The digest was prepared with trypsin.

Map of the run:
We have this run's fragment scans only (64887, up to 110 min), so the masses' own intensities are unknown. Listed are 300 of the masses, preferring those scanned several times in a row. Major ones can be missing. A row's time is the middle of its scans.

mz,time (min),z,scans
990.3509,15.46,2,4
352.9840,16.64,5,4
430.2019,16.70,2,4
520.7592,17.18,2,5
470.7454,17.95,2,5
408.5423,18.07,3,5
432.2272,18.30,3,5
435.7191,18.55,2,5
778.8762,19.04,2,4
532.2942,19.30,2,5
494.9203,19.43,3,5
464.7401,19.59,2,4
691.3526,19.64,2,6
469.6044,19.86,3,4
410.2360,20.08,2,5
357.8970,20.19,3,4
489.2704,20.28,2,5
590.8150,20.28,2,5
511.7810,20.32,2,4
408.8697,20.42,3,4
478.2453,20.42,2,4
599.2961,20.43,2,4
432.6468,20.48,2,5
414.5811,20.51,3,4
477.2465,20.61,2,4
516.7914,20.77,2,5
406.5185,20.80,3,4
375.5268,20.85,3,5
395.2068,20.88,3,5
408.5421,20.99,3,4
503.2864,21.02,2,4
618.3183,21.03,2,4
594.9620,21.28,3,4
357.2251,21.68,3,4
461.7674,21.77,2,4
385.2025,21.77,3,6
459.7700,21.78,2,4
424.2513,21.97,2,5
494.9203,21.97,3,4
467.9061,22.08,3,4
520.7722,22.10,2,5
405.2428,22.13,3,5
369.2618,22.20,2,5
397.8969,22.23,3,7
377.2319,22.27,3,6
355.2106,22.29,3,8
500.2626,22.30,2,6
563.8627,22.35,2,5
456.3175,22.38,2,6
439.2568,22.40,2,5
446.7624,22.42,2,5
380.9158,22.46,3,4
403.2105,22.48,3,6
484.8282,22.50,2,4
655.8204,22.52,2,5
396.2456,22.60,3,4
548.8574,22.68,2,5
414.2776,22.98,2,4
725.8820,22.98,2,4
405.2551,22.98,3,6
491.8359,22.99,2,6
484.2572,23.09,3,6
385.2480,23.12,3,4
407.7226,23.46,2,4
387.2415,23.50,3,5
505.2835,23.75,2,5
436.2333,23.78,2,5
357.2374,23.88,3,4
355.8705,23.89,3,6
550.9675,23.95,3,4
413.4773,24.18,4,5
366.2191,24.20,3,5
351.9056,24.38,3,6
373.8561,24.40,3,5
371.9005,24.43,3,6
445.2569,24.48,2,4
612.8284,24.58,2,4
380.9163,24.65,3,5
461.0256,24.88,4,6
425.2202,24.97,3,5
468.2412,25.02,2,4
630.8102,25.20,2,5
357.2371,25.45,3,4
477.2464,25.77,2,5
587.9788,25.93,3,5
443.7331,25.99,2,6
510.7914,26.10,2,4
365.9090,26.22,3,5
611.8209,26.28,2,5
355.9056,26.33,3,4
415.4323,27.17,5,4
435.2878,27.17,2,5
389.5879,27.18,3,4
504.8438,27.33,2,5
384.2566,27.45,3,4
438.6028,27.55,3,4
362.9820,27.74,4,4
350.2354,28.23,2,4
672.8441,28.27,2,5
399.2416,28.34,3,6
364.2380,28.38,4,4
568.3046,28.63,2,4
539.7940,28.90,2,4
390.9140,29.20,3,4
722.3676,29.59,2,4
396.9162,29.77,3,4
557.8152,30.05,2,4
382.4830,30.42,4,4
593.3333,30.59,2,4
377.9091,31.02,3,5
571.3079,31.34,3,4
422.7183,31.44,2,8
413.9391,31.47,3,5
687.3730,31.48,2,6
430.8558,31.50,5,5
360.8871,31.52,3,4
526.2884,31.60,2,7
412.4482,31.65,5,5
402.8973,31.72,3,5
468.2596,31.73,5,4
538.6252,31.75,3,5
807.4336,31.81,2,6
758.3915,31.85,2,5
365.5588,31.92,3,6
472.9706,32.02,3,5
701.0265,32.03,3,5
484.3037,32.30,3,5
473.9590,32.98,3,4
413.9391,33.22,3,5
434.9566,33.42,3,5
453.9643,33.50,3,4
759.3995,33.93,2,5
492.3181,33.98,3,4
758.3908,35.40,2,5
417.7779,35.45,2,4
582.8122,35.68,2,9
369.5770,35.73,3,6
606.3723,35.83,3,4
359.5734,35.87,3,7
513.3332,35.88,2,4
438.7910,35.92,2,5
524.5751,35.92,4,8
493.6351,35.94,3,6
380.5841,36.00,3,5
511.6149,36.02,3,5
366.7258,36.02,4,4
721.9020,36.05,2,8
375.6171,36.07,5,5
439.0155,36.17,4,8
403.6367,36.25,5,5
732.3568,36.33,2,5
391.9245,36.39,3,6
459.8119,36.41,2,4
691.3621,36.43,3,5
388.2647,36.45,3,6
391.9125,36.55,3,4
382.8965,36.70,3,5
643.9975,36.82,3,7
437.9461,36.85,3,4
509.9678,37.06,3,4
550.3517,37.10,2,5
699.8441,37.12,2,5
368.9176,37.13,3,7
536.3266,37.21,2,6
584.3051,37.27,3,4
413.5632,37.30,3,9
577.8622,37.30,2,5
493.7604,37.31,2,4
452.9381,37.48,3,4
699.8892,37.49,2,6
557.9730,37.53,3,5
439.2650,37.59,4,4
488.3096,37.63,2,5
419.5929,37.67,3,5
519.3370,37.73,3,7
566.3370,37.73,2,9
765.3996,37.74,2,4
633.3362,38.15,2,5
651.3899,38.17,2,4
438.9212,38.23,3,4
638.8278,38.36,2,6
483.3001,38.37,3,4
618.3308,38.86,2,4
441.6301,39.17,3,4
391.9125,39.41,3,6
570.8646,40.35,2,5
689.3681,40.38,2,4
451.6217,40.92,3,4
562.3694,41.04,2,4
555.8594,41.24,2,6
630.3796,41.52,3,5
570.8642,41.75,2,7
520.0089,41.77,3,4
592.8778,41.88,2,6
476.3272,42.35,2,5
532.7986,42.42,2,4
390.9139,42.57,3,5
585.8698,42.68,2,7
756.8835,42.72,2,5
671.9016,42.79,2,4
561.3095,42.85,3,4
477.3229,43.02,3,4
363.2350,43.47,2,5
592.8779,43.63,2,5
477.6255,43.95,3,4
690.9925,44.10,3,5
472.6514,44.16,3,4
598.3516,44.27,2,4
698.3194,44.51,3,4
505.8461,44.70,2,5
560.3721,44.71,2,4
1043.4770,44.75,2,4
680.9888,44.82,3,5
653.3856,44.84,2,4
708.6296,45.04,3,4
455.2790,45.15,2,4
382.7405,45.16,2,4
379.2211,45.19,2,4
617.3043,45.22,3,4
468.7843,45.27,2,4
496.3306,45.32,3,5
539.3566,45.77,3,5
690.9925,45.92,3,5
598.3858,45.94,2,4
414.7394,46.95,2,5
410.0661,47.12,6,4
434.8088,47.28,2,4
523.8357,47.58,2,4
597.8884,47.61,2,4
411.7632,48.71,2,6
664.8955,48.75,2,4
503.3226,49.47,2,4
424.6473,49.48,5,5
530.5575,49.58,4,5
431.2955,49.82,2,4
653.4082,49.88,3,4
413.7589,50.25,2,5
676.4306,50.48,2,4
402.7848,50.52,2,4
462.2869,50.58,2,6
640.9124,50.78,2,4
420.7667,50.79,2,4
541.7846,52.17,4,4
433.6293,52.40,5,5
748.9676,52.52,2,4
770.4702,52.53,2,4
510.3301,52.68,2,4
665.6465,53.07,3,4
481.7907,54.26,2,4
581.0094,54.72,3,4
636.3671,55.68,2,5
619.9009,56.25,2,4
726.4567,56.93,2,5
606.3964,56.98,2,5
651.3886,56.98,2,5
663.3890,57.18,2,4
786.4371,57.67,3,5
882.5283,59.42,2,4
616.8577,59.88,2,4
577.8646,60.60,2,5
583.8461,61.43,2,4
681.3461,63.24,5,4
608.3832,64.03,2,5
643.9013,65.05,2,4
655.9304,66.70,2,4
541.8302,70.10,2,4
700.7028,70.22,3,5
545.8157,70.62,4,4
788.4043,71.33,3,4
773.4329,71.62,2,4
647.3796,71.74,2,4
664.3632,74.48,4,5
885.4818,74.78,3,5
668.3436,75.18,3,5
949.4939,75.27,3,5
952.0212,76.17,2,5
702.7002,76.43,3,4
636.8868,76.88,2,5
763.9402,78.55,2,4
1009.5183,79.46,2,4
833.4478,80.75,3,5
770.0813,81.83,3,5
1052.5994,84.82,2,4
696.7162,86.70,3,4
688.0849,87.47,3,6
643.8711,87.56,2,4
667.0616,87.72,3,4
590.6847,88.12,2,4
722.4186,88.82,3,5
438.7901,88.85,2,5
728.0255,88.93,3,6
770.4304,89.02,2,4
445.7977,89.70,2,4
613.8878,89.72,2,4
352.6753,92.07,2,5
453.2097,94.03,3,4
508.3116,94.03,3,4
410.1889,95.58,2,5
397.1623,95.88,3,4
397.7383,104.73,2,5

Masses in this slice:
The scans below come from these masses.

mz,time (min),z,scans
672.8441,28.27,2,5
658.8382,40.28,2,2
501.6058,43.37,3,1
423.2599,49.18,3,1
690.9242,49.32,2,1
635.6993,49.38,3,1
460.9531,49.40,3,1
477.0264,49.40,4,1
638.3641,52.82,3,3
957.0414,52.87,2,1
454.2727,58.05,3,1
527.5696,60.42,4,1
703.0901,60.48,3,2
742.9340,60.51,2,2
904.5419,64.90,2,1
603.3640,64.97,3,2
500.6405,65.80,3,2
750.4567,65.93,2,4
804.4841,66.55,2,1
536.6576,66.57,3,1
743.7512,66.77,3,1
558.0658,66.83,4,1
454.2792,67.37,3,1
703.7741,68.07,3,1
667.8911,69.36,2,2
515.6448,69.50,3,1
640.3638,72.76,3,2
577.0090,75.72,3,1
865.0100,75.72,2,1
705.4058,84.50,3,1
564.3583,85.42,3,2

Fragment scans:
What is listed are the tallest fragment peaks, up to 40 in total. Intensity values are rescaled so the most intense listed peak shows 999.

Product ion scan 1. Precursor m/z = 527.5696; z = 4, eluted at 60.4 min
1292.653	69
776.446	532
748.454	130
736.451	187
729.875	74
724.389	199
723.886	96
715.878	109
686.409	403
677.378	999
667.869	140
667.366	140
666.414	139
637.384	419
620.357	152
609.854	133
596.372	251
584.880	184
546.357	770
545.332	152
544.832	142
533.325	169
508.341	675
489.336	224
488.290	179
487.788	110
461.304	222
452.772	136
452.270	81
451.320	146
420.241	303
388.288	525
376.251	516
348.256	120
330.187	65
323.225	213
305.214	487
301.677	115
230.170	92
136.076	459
Fragment annotation: 451.320 = y1 +K[+304.2071]; 508.341 = y2 +G; 637.384 = y3 +E; 736.451 = y4 +V; 584.880 = y5²⁺ +K[+304.2071]; 666.414 = y6²⁺ +Y; 420.241 = b1 +[+304.2071]-D; 533.325 = b2 +I; 620.357 = b3 +S; 677.378 = b4 +G; 776.446 = b5 +V; 686.409 = b7²⁺ +YK[+304.2071]; 748.454 = a5; 596.372 = int. YK[+304.2071]; 136.076 = Y immonium; 305.214 = cleaved tag
Best candidate: [+304.2071]-DISGVYK[+304.2071]VEGK[+304.2071] (0.99)

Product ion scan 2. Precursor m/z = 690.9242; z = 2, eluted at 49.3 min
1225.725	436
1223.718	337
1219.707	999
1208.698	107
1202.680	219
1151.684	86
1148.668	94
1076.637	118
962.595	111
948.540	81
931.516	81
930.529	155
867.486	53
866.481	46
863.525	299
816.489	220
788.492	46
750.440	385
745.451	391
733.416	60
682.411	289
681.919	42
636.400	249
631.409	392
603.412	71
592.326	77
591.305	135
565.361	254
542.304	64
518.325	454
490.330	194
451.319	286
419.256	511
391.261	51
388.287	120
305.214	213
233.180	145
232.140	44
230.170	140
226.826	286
Fragment annotation: 451.319 = y1 +K[+304.2071]; 565.361 = y2 +N; 636.400 = y3 +A; 750.440 = y4 +N; 863.525 = y5 +L; 962.595 = y6 +V; 419.256 = b1 +[+304.2071]-N; 518.325 = b2 +V; 631.409 = b3 +L; 745.451 = b4 +N; 816.489 = b5 +A; 930.529 = b6 +N; 733.416 = y4-NH3; 391.261 = a1; 490.330 = a2; 603.412 = a3; 788.492 = a5; 681.919 = prec-H2O²⁺; 682.411 = prec-NH3²⁺; 305.214 = cleaved tag
Best candidate: [+304.2071]-NVLNANK[+304.2071] (0.99)

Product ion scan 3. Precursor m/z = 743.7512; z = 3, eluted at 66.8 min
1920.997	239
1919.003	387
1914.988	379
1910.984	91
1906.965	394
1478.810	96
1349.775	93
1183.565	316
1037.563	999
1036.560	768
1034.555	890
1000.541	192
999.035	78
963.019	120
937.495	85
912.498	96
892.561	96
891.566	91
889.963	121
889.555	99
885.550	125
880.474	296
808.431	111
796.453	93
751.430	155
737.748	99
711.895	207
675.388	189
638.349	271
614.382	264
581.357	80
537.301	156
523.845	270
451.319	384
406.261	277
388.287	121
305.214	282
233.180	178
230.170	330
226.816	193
Fragment annotation: 451.319 = y1 +K[+304.2071]; 614.382 = y2 +Y; 523.845 = y3²⁺ +K[+304.2071]; 581.357 = y4²⁺ +D; 1349.775 = y6 +GM; 675.388 = y6²⁺; 1478.810 = y7 +E; 796.453 = y8²⁺ +L; 912.498 = y10²⁺ +MT; 406.261 = b1 +[+304.2071]-T; 537.301 = b2 +M; 638.349 = b3 +T; 751.430 = b4 +L; 880.474 = b5 +E; 937.495 = b6 +G; 1183.565 = b8 +MD; 808.431 = b9²⁺ +K[+304.2071]; 889.963 = b10²⁺ +Y; 737.748 = prec-H2O³⁺; 305.214 = cleaved tag
Best candidate: [+304.2071]-TMTLEGMDK[+304.2071]YK[+304.2071] (0.99)

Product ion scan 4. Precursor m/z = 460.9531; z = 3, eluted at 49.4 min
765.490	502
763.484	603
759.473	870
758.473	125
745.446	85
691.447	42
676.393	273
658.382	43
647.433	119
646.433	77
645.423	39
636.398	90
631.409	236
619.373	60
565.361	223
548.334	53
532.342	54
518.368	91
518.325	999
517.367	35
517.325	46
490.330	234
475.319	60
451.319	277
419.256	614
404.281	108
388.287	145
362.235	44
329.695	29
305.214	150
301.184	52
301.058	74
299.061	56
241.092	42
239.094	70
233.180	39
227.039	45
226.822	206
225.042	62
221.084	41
The same neutral mass as scan 2, in a different charge state and at about the same time. Shared peaks include scan 2's b1, b2, b3, b4, y1, y2 and y3.
Fragment annotation: 451.319 = y1 +K[+304.2071]; 565.361 = y2 +N; 636.398 = y3 +A; 419.256 = b1 +[+304.2071]-N; 518.325 = b2 +V; 631.409 = b3 +L; 745.446 = b4 +N; 548.334 = y2-NH3; 619.373 = y3-NH3; 490.330 = a2; 305.214 = cleaved tag
Best candidate: [+304.2071]-NVLNANK[+304.2071] (0.99)

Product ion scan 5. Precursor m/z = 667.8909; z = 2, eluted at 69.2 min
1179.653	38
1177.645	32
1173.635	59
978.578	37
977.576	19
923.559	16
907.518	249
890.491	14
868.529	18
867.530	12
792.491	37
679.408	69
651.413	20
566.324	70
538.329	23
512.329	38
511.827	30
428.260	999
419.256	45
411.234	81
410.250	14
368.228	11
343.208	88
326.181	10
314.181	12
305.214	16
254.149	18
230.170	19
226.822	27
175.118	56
Fragment annotation: 175.118 = y1 +R; 428.260 = y4 +PGV; 419.256 = b1 +[+304.2071]-N; 566.324 = b2 +F; 679.408 = b3 +I; 792.491 = b4 +I; 907.518 = b5 +D; 314.181 = y3-NH3; 410.250 = y4-H2O; 411.234 = y4-NH3; 890.491 = b5-NH3; 538.329 = a2; 651.413 = a3; 254.149 = int. PGV; 305.214 = cleaved tag
Best candidate: [+304.2071]-NFIIDPGVR (0.99)

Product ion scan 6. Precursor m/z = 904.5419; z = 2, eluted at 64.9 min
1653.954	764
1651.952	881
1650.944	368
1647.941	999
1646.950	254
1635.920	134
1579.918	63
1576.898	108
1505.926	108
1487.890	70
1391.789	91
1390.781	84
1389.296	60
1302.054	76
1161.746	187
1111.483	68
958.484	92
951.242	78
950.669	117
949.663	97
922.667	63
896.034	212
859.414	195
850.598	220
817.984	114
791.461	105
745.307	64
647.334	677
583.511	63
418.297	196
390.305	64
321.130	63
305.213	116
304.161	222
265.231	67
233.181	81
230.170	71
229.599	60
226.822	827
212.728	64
Fragment annotation: 304.161 = y2 +ER; 647.334 = y5 +LTE; 859.414 = y7 +PD; 958.484 = y8 +V; 1390.781 = y9 +K[+304.2071]; 418.297 = b1 +[+304.2071]-L; 850.598 = b2 +K[+304.2071]; 949.663 = b3 +V; 1161.746 = b5 +PD; 1487.890 = b8-NH3; 390.305 = a1; 896.034 = prec-NH3²⁺; 305.213 = cleaved tag; 1391.789 = y9 M+1
Best candidate: [+304.2071]-LK[+304.2071]VPDLTEER (0.99)

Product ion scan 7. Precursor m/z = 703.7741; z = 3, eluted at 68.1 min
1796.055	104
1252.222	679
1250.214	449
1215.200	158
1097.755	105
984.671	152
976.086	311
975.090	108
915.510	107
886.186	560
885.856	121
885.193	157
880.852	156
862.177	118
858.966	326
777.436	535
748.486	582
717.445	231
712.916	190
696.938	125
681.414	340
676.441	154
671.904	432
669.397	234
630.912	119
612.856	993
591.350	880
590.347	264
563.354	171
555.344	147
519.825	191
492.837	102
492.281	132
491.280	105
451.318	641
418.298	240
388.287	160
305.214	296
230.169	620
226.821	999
Fragment annotation: 451.318 = y1 +K[+304.2071]; 748.486 = y4 +PSL; 696.938 = y7²⁺ +PK[+304.2071]D; 418.298 = b1 +[+304.2071]-L; 717.445 = b4 +EGL; 681.414 = b7²⁺ +PK[+304.2071]D; 305.214 = cleaved tag
Best candidate: [+304.2071]-LEGLPK[+304.2071]DPSLK[+304.2071] (0.90)

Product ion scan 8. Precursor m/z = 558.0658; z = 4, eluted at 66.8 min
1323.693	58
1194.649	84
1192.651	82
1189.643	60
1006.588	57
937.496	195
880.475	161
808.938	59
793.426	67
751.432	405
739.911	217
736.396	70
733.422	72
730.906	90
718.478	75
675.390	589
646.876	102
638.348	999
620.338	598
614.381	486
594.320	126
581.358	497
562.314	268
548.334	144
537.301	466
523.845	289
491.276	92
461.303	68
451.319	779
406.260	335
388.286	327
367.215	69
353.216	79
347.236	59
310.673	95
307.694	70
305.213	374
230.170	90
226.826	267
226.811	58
Same neutral mass as scan 3, at another charge and at about the same time. Shared peaks include scan 3's b4, b5, b6, y1, y2, y3²⁺, y4²⁺ and y6²⁺.
Fragment annotation: 451.319 = y1 +K[+304.2071]; 614.381 = y2 +Y; 307.694 = y2²⁺; 523.845 = y3²⁺ +K[+304.2071]; 581.358 = y4²⁺ +D; 646.876 = y5²⁺ +M; 675.390 = y6²⁺ +G; 739.911 = y7²⁺ +E; 406.260 = b1 +[+304.2071]-T; 537.301 = b2 +M; 638.348 = b3 +T; 751.432 = b4 +L; 880.475 = b5 +E; 937.496 = b6 +G; 730.906 = y7-H2O²⁺; 620.338 = b3-H2O; 733.422 = b4-H2O; 548.334 = int. DK[+304.2071]; 736.396 = int. GMDK[+304.2071]; 305.213 = cleaved tag
Best candidate: [+304.2071]-TMTLEGMDK[+304.2071]YK[+304.2071] (0.99)

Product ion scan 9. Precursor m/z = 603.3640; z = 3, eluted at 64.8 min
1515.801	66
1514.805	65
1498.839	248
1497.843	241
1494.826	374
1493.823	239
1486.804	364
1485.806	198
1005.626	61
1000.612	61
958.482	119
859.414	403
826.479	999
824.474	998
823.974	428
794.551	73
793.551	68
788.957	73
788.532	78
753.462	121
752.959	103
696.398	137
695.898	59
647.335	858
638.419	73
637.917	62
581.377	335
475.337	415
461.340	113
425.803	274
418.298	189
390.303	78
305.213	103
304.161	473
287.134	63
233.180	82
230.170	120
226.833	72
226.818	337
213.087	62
Same neutral mass as scan 6, in a different charge state and at about the same time. The peaks in common include scan 6's b1, y2, y5, y7 and y8.
Fragment annotation: 304.161 = y2 +ER; 647.335 = y5 +LTE; 859.414 = y7 +PD; 958.482 = y8 +V; 695.898 = y9²⁺ +K[+304.2071]; 418.298 = b1 +[+304.2071]-L; 425.803 = b2²⁺ +K[+304.2071]; 475.337 = b3²⁺ +V; 581.377 = b5²⁺ +PD; 637.917 = b6²⁺ +L; 752.959 = b8²⁺ +TE; 287.134 = y2-NH3; 390.303 = a1; 305.213 = cleaved tag; 638.419 = b6²⁺ M+1; 753.462 = b8²⁺ M+1
Best candidate: [+304.2071]-LK[+304.2071]VPDLTEER (0.99)

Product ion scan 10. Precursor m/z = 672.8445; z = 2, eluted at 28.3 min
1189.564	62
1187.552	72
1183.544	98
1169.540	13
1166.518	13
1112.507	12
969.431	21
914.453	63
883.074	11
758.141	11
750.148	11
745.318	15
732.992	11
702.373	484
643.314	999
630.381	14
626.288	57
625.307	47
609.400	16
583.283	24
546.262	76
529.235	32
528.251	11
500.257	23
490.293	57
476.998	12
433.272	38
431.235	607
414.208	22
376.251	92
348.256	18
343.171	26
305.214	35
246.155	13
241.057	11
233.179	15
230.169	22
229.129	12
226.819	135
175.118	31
Fragment annotation: 175.118 = y1 +R; 246.155 = y2 +A; 431.235 = y4 +AN; 546.262 = y5 +N[+0.9840]; 643.314 = y6 +P; 969.431 = y10; 376.251 = b1 +[+304.2071]-A; 433.272 = b2 +G; 490.293 = b3 +G; 702.373 = b5 +PD; 914.453 = b7 +PN[+0.9840]; 229.129 = y2-NH3; 343.171 = y3-NH3; 414.208 = y4-NH3; 529.235 = y5-NH3; 626.288 = y6-NH3; 348.256 = a1; 305.214 = cleaved tag
Best candidate: [+304.2071]-AGGPDPN[+0.9840]ANAR (0.99)

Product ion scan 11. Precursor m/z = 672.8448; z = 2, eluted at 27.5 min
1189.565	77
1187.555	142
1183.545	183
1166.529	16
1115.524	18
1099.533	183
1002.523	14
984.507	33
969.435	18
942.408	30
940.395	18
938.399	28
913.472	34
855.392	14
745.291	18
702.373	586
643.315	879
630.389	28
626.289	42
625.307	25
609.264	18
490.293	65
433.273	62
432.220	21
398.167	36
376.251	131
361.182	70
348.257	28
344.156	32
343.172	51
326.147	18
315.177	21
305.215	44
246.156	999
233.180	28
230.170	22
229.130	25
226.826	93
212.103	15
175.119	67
The same precursor as scan 10. A modification may sit on another residue here, which would move the fragments between the two sites. Recurring here: scan 10's b1, b2, b3, b5, y1, y2, y6 and y10.
Fragment annotation: 175.119 = y1 +R; 246.156 = y2 +A; 361.182 = y3 +N[+0.9840]; 432.220 = y4 +A; 643.315 = y6 +PN; 855.392 = y8 +PD; 969.435 = y10 +GG; 376.251 = b1 +[+304.2071]-A; 433.273 = b2 +G; 490.293 = b3 +G; 702.373 = b5 +PD; 913.472 = b7 +PN; 984.507 = b8 +A; 1099.533 = b9 +N[+0.9840]; 229.130 = y2-NH3; 343.172 = y3-H2O; 344.156 = y3-NH3; 626.289 = y6-NH3; 348.257 = a1; 212.103 = int. PN; 398.167 = int. DPNA; 305.215 = cleaved tag
Best candidate: [+304.2071]-AGGPDPNAN[+0.9840]AR (0.99)

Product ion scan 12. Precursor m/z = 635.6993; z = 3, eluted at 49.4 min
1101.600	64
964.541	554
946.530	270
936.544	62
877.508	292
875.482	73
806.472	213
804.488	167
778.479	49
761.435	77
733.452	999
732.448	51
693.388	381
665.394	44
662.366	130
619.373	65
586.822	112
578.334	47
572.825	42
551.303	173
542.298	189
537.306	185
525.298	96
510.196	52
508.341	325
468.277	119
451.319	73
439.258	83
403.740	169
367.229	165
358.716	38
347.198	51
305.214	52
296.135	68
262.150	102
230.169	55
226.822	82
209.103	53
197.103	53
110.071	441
Fragment annotation: 451.319 = y1 +K[+304.2071]; 508.341 = y2 +G; 733.452 = y4 +PQ; 367.229 = y4²⁺; 804.488 = y5 +A; 468.277 = b1 +[+304.2071]-Y; 525.298 = b2 +G; 693.388 = b4 +PA; 806.472 = b5 +L; 877.508 = b6 +A; 964.541 = b7 +S; 1101.600 = b8 +H; 551.303 = b8²⁺; 586.822 = b9²⁺ +A; 619.373 = y3-NH3; 358.716 = y4-NH3²⁺; 946.530 = b7-H2O; 542.298 = b8-H2O²⁺; 665.394 = a4; 778.479 = a5; 936.544 = a7; 209.103 = int. HA; 296.135 = int. ASH; 110.071 = H immonium; 305.214 = cleaved tag
Best candidate: [+304.2071]-YGPALASHAPQGK[+304.2071] (0.99)

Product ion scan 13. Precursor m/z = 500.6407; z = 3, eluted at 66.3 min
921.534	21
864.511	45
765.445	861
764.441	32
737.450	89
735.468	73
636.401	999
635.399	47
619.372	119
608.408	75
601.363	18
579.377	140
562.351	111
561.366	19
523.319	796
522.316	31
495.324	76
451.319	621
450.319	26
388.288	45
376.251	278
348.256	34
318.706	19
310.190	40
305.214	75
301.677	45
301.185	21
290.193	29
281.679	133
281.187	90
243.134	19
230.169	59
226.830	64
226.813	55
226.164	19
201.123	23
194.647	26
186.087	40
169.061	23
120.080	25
Fragment annotation: 451.319 = y1 +K[+304.2071]; 226.164 = y1²⁺; 579.377 = y2 +Q; 290.193 = y2²⁺; 318.706 = y3²⁺ +G; 735.468 = y4 +V; 376.251 = b1 +[+304.2071]-A; 523.319 = b2 +F; 636.401 = b3 +I; 765.445 = b4 +E; 864.511 = b5 +V; 921.534 = b6 +G; 561.366 = y2-H2O; 562.351 = y2-NH3; 281.679 = y2-NH3²⁺; 619.372 = y3-NH3; 310.190 = y3-NH3²⁺; 348.256 = a1; 495.324 = a2; 608.408 = a3; 737.450 = a4; 186.087 = int. GQ; 243.134 = int. IE; 120.080 = F immonium; 305.214 = cleaved tag
Best candidate: [+304.2071]-AFIEVGQK[+304.2071] (0.99)

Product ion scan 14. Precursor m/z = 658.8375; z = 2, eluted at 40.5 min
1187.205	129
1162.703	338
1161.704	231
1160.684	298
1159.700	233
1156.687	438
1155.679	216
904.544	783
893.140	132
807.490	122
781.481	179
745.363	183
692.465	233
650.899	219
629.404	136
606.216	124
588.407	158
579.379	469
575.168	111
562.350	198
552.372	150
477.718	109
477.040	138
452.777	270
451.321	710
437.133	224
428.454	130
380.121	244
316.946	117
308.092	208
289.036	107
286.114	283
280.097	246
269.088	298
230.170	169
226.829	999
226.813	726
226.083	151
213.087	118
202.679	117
Fragment annotation: no assignments
Best candidate: no peptide assigned

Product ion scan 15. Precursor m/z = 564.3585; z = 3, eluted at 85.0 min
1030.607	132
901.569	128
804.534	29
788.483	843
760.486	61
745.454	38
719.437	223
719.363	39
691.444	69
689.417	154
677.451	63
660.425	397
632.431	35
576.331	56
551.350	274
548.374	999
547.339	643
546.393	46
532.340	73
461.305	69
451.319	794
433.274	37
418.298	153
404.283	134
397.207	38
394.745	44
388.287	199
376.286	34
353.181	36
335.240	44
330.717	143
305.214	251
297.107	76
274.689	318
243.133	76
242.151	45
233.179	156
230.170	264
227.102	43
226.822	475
Fragment annotation: 451.319 = y1 +K[+304.2071]; 548.374 = y2 +P; 274.689 = y2²⁺; 418.298 = b1 +[+304.2071]-L; 547.339 = b2 +E; 660.425 = b3 +L; 788.483 = b4 +Q; 901.569 = b5 +I; 1030.607 = b6 +E; 632.431 = a3; 760.486 = a4; 242.151 = int. LQ; 243.133 = int. EL; 305.214 = cleaved tag
Best candidate: [+304.2071]-LELQIELPK[+304.2071] (0.99)

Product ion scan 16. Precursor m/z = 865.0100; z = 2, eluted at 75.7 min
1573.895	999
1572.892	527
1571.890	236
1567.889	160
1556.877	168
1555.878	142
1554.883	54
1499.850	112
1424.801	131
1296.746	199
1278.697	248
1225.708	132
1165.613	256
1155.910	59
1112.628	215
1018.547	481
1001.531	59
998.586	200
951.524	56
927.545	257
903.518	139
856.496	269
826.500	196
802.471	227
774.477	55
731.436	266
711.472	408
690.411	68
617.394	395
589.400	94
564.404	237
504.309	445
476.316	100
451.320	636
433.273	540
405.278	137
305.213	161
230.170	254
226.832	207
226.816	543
Fragment annotation: 451.320 = y1 +K[+304.2071]; 564.404 = y2 +L; 711.472 = y3 +F; 826.500 = y4 +D; 927.545 = y5 +T; 998.586 = y6 +A; 1112.628 = y7 +N; 1225.708 = y8 +L; 1296.746 = y9 +A; 433.273 = b1 +[+304.2071]-Q; 504.309 = b2 +A; 617.394 = b3 +L; 731.436 = b4 +N; 802.471 = b5 +A; 903.518 = b6 +T; 1018.547 = b7 +D; 1165.613 = b8 +F; 1278.697 = b9 +L; 405.278 = a1; 476.316 = a2; 589.400 = a3; 774.477 = a5; 856.496 = prec-NH3²⁺; 305.213 = cleaved tag
Best candidate: [+304.2071]-QALNATDFLK[+304.2071] (0.99)

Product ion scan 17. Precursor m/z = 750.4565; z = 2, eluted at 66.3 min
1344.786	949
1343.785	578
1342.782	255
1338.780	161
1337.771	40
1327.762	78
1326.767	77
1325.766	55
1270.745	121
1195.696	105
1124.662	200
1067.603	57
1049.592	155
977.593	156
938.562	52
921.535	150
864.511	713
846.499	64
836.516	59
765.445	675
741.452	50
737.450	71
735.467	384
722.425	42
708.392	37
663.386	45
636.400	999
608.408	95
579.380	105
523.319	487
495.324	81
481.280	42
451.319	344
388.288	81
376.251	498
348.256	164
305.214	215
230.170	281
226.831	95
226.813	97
Same neutral mass as scan 13, in a different charge state and at about the same time. The peaks in common include that scan's b2, b3, b4, b5, b6, y1, y2 and y4.
Fragment annotation: 451.319 = y1 +K[+304.2071]; 579.380 = y2 +Q; 735.467 = y4 +VG; 977.593 = y6 +IE; 1124.662 = y7 +F; 376.251 = b1 +[+304.2071]-A; 523.319 = b2 +F; 636.400 = b3 +I; 765.445 = b4 +E; 864.511 = b5 +V; 921.535 = b6 +G; 1049.592 = b7 +Q; 846.499 = b5-H2O; 348.256 = a1; 495.324 = a2; 608.408 = a3; 737.450 = a4; 836.516 = a5; 741.452 = prec-H2O²⁺; 305.214 = cleaved tag
Best candidate: [+304.2071]-AFIEVGQK[+304.2071] (0.99)

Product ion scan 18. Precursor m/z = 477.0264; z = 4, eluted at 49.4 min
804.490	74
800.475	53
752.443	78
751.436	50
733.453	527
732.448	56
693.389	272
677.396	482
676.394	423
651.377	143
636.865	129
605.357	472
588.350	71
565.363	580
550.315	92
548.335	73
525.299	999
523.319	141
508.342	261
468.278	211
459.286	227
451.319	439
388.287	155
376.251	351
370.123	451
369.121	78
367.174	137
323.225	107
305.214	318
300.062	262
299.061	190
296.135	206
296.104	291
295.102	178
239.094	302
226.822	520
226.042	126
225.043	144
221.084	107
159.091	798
The same neutral mass as scan 12, in a different charge state and at about the same time. The peaks in common include that scan's b1, b2, b4, y1, y2, y4 and y5.
Fragment annotation: 451.319 = y1 +K[+304.2071]; 508.342 = y2 +G; 733.453 = y4 +PQ; 804.490 = y5 +A; 550.315 = y8²⁺ +ASH; 468.278 = b1 +[+304.2071]-Y; 525.299 = b2 +G; 693.389 = b4 +PA; 296.135 = int. ASH; 367.174 = int. ASHA; 305.214 = cleaved tag
Best candidate: [+304.2071]-YGPALASHAPQGK[+304.2071] (0.99)

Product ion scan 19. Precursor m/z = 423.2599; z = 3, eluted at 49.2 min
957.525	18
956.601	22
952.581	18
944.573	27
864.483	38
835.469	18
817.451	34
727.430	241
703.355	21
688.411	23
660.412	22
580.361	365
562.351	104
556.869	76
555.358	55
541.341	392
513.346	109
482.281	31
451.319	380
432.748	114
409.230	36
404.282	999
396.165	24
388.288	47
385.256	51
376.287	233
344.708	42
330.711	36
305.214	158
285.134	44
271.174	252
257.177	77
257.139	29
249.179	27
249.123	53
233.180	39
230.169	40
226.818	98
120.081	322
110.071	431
Fragment annotation: no assignments
Best candidate: unassigned

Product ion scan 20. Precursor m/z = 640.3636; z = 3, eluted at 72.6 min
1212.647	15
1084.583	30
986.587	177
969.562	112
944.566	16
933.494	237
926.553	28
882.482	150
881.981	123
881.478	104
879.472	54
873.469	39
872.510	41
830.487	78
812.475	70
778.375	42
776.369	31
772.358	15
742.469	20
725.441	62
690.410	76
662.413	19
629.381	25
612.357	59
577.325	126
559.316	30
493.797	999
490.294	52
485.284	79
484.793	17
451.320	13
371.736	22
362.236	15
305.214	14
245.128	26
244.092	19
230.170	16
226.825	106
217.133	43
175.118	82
Fragment annotation: 175.118 = y1 +R; 629.381 = y5; 742.469 = y6 +L; 371.736 = y6²⁺; 986.587 = y8 +PF; 493.797 = y8²⁺; 362.236 = b1 +[+304.2071]-G; 490.294 = b2 +Q; 577.325 = b3 +S; 690.410 = b4 +L; 933.494 = b6 +QD; 612.357 = y5-NH3; 725.441 = y6-NH3; 872.510 = y7-NH3; 969.562 = y8-NH3; 485.284 = y8-NH3²⁺; 1084.583 = y9-NH3; 1212.647 = y10-NH3; 559.316 = b3-H2O; 662.413 = a4; 217.133 = int. PF-CO; 244.092 = int. QD; 245.128 = int. PF; 305.214 = cleaved tag
Best candidate: [+304.2071]-GQSLQDPFLNALRR (0.99)

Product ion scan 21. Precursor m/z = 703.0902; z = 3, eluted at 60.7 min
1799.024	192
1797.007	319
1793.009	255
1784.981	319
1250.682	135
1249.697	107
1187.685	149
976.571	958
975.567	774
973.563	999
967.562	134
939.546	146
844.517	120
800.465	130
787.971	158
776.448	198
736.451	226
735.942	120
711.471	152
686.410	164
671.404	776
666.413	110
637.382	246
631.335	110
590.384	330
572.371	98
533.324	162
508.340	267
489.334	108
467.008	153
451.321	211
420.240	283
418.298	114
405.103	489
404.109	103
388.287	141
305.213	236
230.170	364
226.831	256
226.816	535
The same neutral mass as scan 1, in a different charge state and at about the same time. Recurring here: that scan's b2, b5, b7²⁺, y1, y2, y3, y4 and y6²⁺.
Fragment annotation: 451.321 = y1 +K[+304.2071]; 508.340 = y2 +G; 637.382 = y3 +E; 736.451 = y4 +V; 666.413 = y6²⁺ +YK[+304.2071]; 787.971 = y9²⁺ +SGV; 844.517 = y10²⁺ +I; 420.240 = b1 +[+304.2071]-D; 533.324 = b2 +I; 776.448 = b5 +SGV; 686.410 = b7²⁺ +YK[+304.2071]; 735.942 = b8²⁺ +V; 800.465 = b9²⁺ +E; 305.213 = cleaved tag
Best candidate: [+304.2071]-DISGVYK[+304.2071]VEGK[+304.2071] (0.99)

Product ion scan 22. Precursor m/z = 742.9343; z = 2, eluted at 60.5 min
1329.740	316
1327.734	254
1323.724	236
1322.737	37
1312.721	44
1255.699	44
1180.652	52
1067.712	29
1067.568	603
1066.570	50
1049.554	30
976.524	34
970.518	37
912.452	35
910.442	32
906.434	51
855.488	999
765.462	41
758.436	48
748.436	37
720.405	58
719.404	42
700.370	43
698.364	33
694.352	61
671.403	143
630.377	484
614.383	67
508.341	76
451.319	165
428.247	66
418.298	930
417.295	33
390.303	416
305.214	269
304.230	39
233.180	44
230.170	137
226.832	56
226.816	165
Fragment annotation: 451.319 = y1 +K[+304.2071]; 614.383 = y2 +Y; 671.403 = y3 +G; 758.436 = y4 +S; 855.488 = y5 +P; 428.247 = y5²⁺; 970.518 = y6 +D; 1067.568 = y7 +P; 418.298 = b1 +[+304.2071]-L; 630.377 = b3 +PD; 1049.554 = y7-H2O; 390.303 = a1; 305.214 = cleaved tag
Best candidate: [+304.2071]-LPDPSGYK[+304.2071] (0.99)

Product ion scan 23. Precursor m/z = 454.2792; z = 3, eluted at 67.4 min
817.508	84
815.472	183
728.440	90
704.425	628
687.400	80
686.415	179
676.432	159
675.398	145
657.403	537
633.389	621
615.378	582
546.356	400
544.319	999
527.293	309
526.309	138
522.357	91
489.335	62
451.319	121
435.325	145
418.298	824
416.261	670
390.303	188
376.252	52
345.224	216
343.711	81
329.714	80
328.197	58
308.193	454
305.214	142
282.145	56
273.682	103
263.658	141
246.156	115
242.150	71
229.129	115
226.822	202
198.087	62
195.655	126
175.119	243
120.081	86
Fragment annotation: 175.119 = y1 +R; 246.156 = y2 +A; 345.224 = y3 +V; 416.261 = y4 +A; 544.319 = y5 +Q; 657.403 = y6 +I; 728.440 = y7 +A; 815.472 = y8 +S; 418.298 = b1 +[+304.2071]-I; 546.356 = b2 +Q; 633.389 = b3 +S; 704.425 = b4 +A; 817.508 = b5 +I; 229.129 = y2-NH3; 328.197 = y3-NH3; 527.293 = y5-NH3; 615.378 = b3-H2O; 686.415 = b4-H2O; 687.400 = b4-NH3; 390.303 = a1; 676.432 = a4; 242.150 = int. IQ; 305.214 = cleaved tag
Best candidate: [+304.2071]-IQSAIQAVAR (0.99)

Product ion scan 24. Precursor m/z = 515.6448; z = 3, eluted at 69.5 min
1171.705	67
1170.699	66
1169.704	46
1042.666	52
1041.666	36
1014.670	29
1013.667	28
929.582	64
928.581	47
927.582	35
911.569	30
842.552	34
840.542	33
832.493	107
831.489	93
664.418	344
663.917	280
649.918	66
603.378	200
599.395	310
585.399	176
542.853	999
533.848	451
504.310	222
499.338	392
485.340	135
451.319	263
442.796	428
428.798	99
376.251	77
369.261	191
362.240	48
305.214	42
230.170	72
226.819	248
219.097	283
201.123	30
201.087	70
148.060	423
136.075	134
Fragment annotation: 148.060 = y1 +E; 219.097 = y2 +A; 369.261 = b1²⁺ +[+304.2071]-K[+304.2071]; 442.796 = b2²⁺ +F; 499.338 = b3²⁺ +I; 542.853 = b4²⁺ +S; 599.395 = b5²⁺ +I; 663.917 = b6²⁺ +E; 201.087 = y2-H2O; 533.848 = b4-H2O²⁺; 201.123 = int. IS; 305.214 = cleaved tag; 664.418 = b6²⁺ M+1
Best candidate: [+304.2071]-K[+304.2071]FISIEAE (0.99)

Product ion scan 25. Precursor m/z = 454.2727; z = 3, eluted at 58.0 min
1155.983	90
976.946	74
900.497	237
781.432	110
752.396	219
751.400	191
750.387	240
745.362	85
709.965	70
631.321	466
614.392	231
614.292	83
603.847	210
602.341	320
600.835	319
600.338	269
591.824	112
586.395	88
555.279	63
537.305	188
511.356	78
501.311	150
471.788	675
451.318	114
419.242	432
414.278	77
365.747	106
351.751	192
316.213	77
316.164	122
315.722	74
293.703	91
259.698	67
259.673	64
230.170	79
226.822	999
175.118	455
Fragment annotation: 175.118 = y1 +R; 419.242 = y3 +MI; 631.321 = y5 +PD; 316.164 = y5²⁺; 900.497 = y8 +GIV; 259.673 = b2²⁺ +[+304.2071]-RG; 316.213 = b3²⁺ +I; 365.747 = b4²⁺ +V; 414.278 = b5²⁺ +P; 471.788 = b6²⁺ +D; 537.305 = b7²⁺ +M; 614.292 = y5-NH3; 501.311 = b2-NH3; 614.392 = b3-NH3
Best candidate: [+304.2071]-RGIVPDMIR (0.99)

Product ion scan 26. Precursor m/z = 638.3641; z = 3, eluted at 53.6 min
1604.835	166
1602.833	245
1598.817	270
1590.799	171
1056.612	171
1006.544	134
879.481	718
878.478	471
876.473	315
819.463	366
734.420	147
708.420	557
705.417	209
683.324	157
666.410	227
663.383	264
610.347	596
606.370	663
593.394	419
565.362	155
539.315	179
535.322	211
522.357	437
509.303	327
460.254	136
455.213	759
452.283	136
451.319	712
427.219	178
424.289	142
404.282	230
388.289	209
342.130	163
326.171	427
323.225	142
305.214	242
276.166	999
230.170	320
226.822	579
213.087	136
Fragment annotation: 451.319 = y1 +K[+304.2071]; 565.362 = y2 +N; 666.410 = y3 +T; 404.282 = b1 +[+304.2071]-V; 535.322 = b2 +M; 663.383 = b3 +Q; 734.420 = b4 +A; 305.214 = cleaved tag
Best candidate: [+304.2071]-VMQAQGSQLTNK[+304.2071] (0.99)

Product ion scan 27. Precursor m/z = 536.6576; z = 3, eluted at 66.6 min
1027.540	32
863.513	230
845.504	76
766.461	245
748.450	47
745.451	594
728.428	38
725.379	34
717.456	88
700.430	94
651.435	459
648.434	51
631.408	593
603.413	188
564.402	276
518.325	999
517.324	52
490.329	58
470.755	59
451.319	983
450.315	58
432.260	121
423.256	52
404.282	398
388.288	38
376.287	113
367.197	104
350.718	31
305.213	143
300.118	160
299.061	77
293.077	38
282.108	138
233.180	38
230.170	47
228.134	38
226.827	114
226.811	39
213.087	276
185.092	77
Fragment annotation: 451.319 = y1 +K[+304.2071]; 564.402 = y2 +L; 651.435 = y3 +S; 766.461 = y4 +D; 863.513 = y5 +P; 432.260 = y5²⁺; 404.282 = b1 +[+304.2071]-V; 518.325 = b2 +N; 631.408 = b3 +L; 745.451 = b4 +N; 748.450 = y4-H2O; 845.504 = y5-H2O; 423.256 = y5-H2O²⁺; 728.428 = b4-NH3; 1027.540 = b7-NH3; 376.287 = a1; 490.329 = a2; 603.413 = a3; 717.456 = a4; 185.092 = int. PD-CO; 213.087 = int. PD; 228.134 = int. NL; 282.108 = int. PDS-H2O; 300.118 = int. PDS; 305.213 = cleaved tag
Best candidate: [+304.2071]-VNLNPDSLK[+304.2071] (0.99)

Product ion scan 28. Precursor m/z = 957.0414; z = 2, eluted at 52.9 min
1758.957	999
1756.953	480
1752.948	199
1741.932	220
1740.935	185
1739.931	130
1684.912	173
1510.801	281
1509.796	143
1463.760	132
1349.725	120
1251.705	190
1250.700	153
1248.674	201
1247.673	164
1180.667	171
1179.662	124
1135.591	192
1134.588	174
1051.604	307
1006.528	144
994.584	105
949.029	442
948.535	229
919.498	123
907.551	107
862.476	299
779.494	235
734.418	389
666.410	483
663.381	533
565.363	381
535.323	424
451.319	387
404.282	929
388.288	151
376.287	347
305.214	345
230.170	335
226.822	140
The same neutral mass as scan 26, in a different charge state. Recurring here: that scan's b1, b2, b3, b4, y1, y2 and y3.
Fragment annotation: 451.319 = y1 +K[+304.2071]; 565.363 = y2 +N; 666.410 = y3 +T; 779.494 = y4 +L; 907.551 = y5 +Q; 994.584 = y6 +S; 1051.604 = y7 +G; 1179.662 = y8 +Q; 1250.700 = y9 +A; 1509.796 = y11 +MQ; 404.282 = b1 +[+304.2071]-V; 535.323 = b2 +M; 663.381 = b3 +Q; 734.418 = b4 +A; 862.476 = b5 +Q; 919.498 = b6 +G; 1006.528 = b7 +S; 1134.588 = b8 +Q; 1247.673 = b9 +L; 376.287 = a1; 948.535 = prec-NH3²⁺; 305.214 = cleaved tag; 949.029 = prec-NH3²⁺ M+1; 1135.591 = b8 M+1; 1180.667 = y8 M+1; 1248.674 = b9 M+1; 1251.705 = y9 M+1
Best candidate: [+304.2071]-VMQAQGSQLTNK[+304.2071] (0.99)

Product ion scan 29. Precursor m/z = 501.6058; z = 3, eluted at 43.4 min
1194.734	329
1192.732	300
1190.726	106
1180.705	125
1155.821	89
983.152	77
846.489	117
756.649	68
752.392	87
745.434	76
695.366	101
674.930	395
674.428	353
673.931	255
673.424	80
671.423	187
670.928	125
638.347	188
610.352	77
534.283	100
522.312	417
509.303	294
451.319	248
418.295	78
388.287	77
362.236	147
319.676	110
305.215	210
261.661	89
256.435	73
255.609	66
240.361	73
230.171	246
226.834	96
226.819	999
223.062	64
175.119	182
Fragment annotation: 175.119 = y1 +R; 522.312 = y4 +PLH; 261.661 = y4²⁺; 362.236 = b1 +[+304.2071]-G; 509.303 = b2 +F; 638.347 = b3 +E; 695.366 = b4 +G; 752.392 = b5 +G; 610.352 = a3; 305.215 = cleaved tag
Best candidate: [+304.2071]-GFEGGQTPLHR (0.99)

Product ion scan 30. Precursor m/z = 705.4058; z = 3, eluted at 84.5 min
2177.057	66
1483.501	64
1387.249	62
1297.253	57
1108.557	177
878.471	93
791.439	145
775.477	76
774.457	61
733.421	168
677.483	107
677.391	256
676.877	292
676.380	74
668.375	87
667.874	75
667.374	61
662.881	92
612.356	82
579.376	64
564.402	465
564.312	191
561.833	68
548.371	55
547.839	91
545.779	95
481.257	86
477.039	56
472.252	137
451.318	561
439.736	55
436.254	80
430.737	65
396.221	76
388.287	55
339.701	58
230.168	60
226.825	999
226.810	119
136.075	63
Fragment annotation: 451.318 = y1 +K[+304.2071]; 564.402 = y2 +I; 677.483 = y3 +L; 436.254 = b1 +[+304.2071]-M; 564.312 = b2 +Q; 677.391 = b3 +L; 791.439 = b4 +N; 878.471 = b5 +S; 1108.557 = b7 +TE
Best candidate: [+304.2071]-MQLNSTEISELIK[+304.2071] (0.99)

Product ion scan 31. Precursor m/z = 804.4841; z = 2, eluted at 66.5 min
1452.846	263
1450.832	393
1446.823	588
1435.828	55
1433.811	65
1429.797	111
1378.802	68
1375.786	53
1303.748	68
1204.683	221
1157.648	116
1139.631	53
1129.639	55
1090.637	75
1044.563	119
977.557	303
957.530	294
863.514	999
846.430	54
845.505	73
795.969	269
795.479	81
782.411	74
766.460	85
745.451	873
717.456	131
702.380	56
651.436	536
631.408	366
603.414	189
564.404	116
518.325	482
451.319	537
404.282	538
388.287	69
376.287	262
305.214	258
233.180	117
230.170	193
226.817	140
Same neutral mass as scan 27, in a different charge state and at about the same time. Recurring here: that scan's b2, b3, b4, y1, y2, y3, y4 and y5.
Fragment annotation: 451.319 = y1 +K[+304.2071]; 564.404 = y2 +L; 651.436 = y3 +S; 766.460 = y4 +D; 863.514 = y5 +P; 977.557 = y6 +N; 1090.637 = y7 +L; 1204.683 = y8 +N; 404.282 = b1 +[+304.2071]-V; 518.325 = b2 +N; 631.408 = b3 +L; 745.451 = b4 +N; 957.530 = b6 +PD; 1044.563 = b7 +S; 1157.648 = b8 +L; 845.505 = y5-H2O; 1139.631 = b8-H2O; 376.287 = a1; 603.414 = a3; 717.456 = a4; 795.479 = prec-H2O²⁺; 795.969 = prec-NH3²⁺; 305.214 = cleaved tag
Best candidate: [+304.2071]-VNLNPDSLK[+304.2071] (0.99)

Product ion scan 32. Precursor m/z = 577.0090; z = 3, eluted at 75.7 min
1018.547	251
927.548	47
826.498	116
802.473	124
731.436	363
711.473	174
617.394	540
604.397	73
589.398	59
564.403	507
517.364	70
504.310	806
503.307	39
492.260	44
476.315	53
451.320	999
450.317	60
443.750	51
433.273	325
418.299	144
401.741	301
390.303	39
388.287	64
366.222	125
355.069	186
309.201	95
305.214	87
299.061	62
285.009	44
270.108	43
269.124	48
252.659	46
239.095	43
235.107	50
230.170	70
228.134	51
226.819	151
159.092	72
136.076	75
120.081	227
Same neutral mass as scan 16, at another charge and at about the same time. Recurring here: that scan's b4, b5, b7, y1, y2, y3, y4 and y5.
Fragment annotation: 451.320 = y1 +K[+304.2071]; 564.403 = y2 +L; 711.473 = y3 +F; 826.498 = y4 +D; 927.548 = y5 +T; 433.273 = b1 +[+304.2071]-Q; 504.310 = b2 +A; 617.394 = b3 +L; 731.436 = b4 +N; 802.473 = b5 +A; 1018.547 = b7 +TD; 476.315 = a2; 589.398 = a3; 228.134 = int. LN; 120.081 = F immonium; 305.214 = cleaved tag
Best candidate: [+304.2071]-QALNATDFLK[+304.2071] (0.99)

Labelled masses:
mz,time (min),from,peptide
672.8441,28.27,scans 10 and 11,[+304.2071]-AGGPDPNAN[+0.9840]AR
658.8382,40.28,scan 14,unassigned
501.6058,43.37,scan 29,[+304.2071]-GFEGGQTPLHR
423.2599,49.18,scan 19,unassigned
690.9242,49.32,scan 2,[+304.2071]-NVLNANK[+304.2071]
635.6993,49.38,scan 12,[+304.2071]-YGPALASHAPQGK[+304.2071]
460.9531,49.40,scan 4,[+304.2071]-NVLNANK[+304.2071]
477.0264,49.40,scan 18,[+304.2071]-YGPALASHAPQGK[+304.2071]
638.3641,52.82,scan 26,[+304.2071]-VMQAQGSQLTNK[+304.2071]
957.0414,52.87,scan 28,[+304.2071]-VMQAQGSQLTNK[+304.2071]
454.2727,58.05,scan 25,[+304.2071]-RGIVPDMIR
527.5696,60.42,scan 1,[+304.2071]-DISGVYK[+304.2071]VEGK[+304.2071]
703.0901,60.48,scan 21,[+304.2071]-DISGVYK[+304.2071]VEGK[+304.2071]
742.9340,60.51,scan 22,[+304.2071]-LPDPSGYK[+304.2071]
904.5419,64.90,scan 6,[+304.2071]-LK[+304.2071]VPDLTEER
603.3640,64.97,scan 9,[+304.2071]-LK[+304.2071]VPDLTEER
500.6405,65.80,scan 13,[+304.2071]-AFIEVGQK[+304.2071]
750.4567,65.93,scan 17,[+304.2071]-AFIEVGQK[+304.2071]
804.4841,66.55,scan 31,[+304.2071]-VNLNPDSLK[+304.2071]
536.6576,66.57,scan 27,[+304.2071]-VNLNPDSLK[+304.2071]
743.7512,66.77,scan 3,[+304.2071]-TMTLEGMDK[+304.2071]YK[+304.2071]
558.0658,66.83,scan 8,[+304.2071]-TMTLEGMDK[+304.2071]YK[+304.2071]
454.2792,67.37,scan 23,[+304.2071]-IQSAIQAVAR
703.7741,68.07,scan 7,[+304.2071]-LEGLPK[+304.2071]DPSLK[+304.2071]
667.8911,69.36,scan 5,[+304.2071]-NFIIDPGVR
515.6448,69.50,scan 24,[+304.2071]-K[+304.2071]FISIEAE
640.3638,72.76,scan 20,[+304.2071]-GQSLQDPFLNALRR
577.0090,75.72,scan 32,[+304.2071]-QALNATDFLK[+304.2071]
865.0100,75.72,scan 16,[+304.2071]-QALNATDFLK[+304.2071]
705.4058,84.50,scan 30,[+304.2071]-MQLNSTEISELIK[+304.2071]
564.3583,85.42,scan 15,[+304.2071]-LELQIELPK[+304.2071]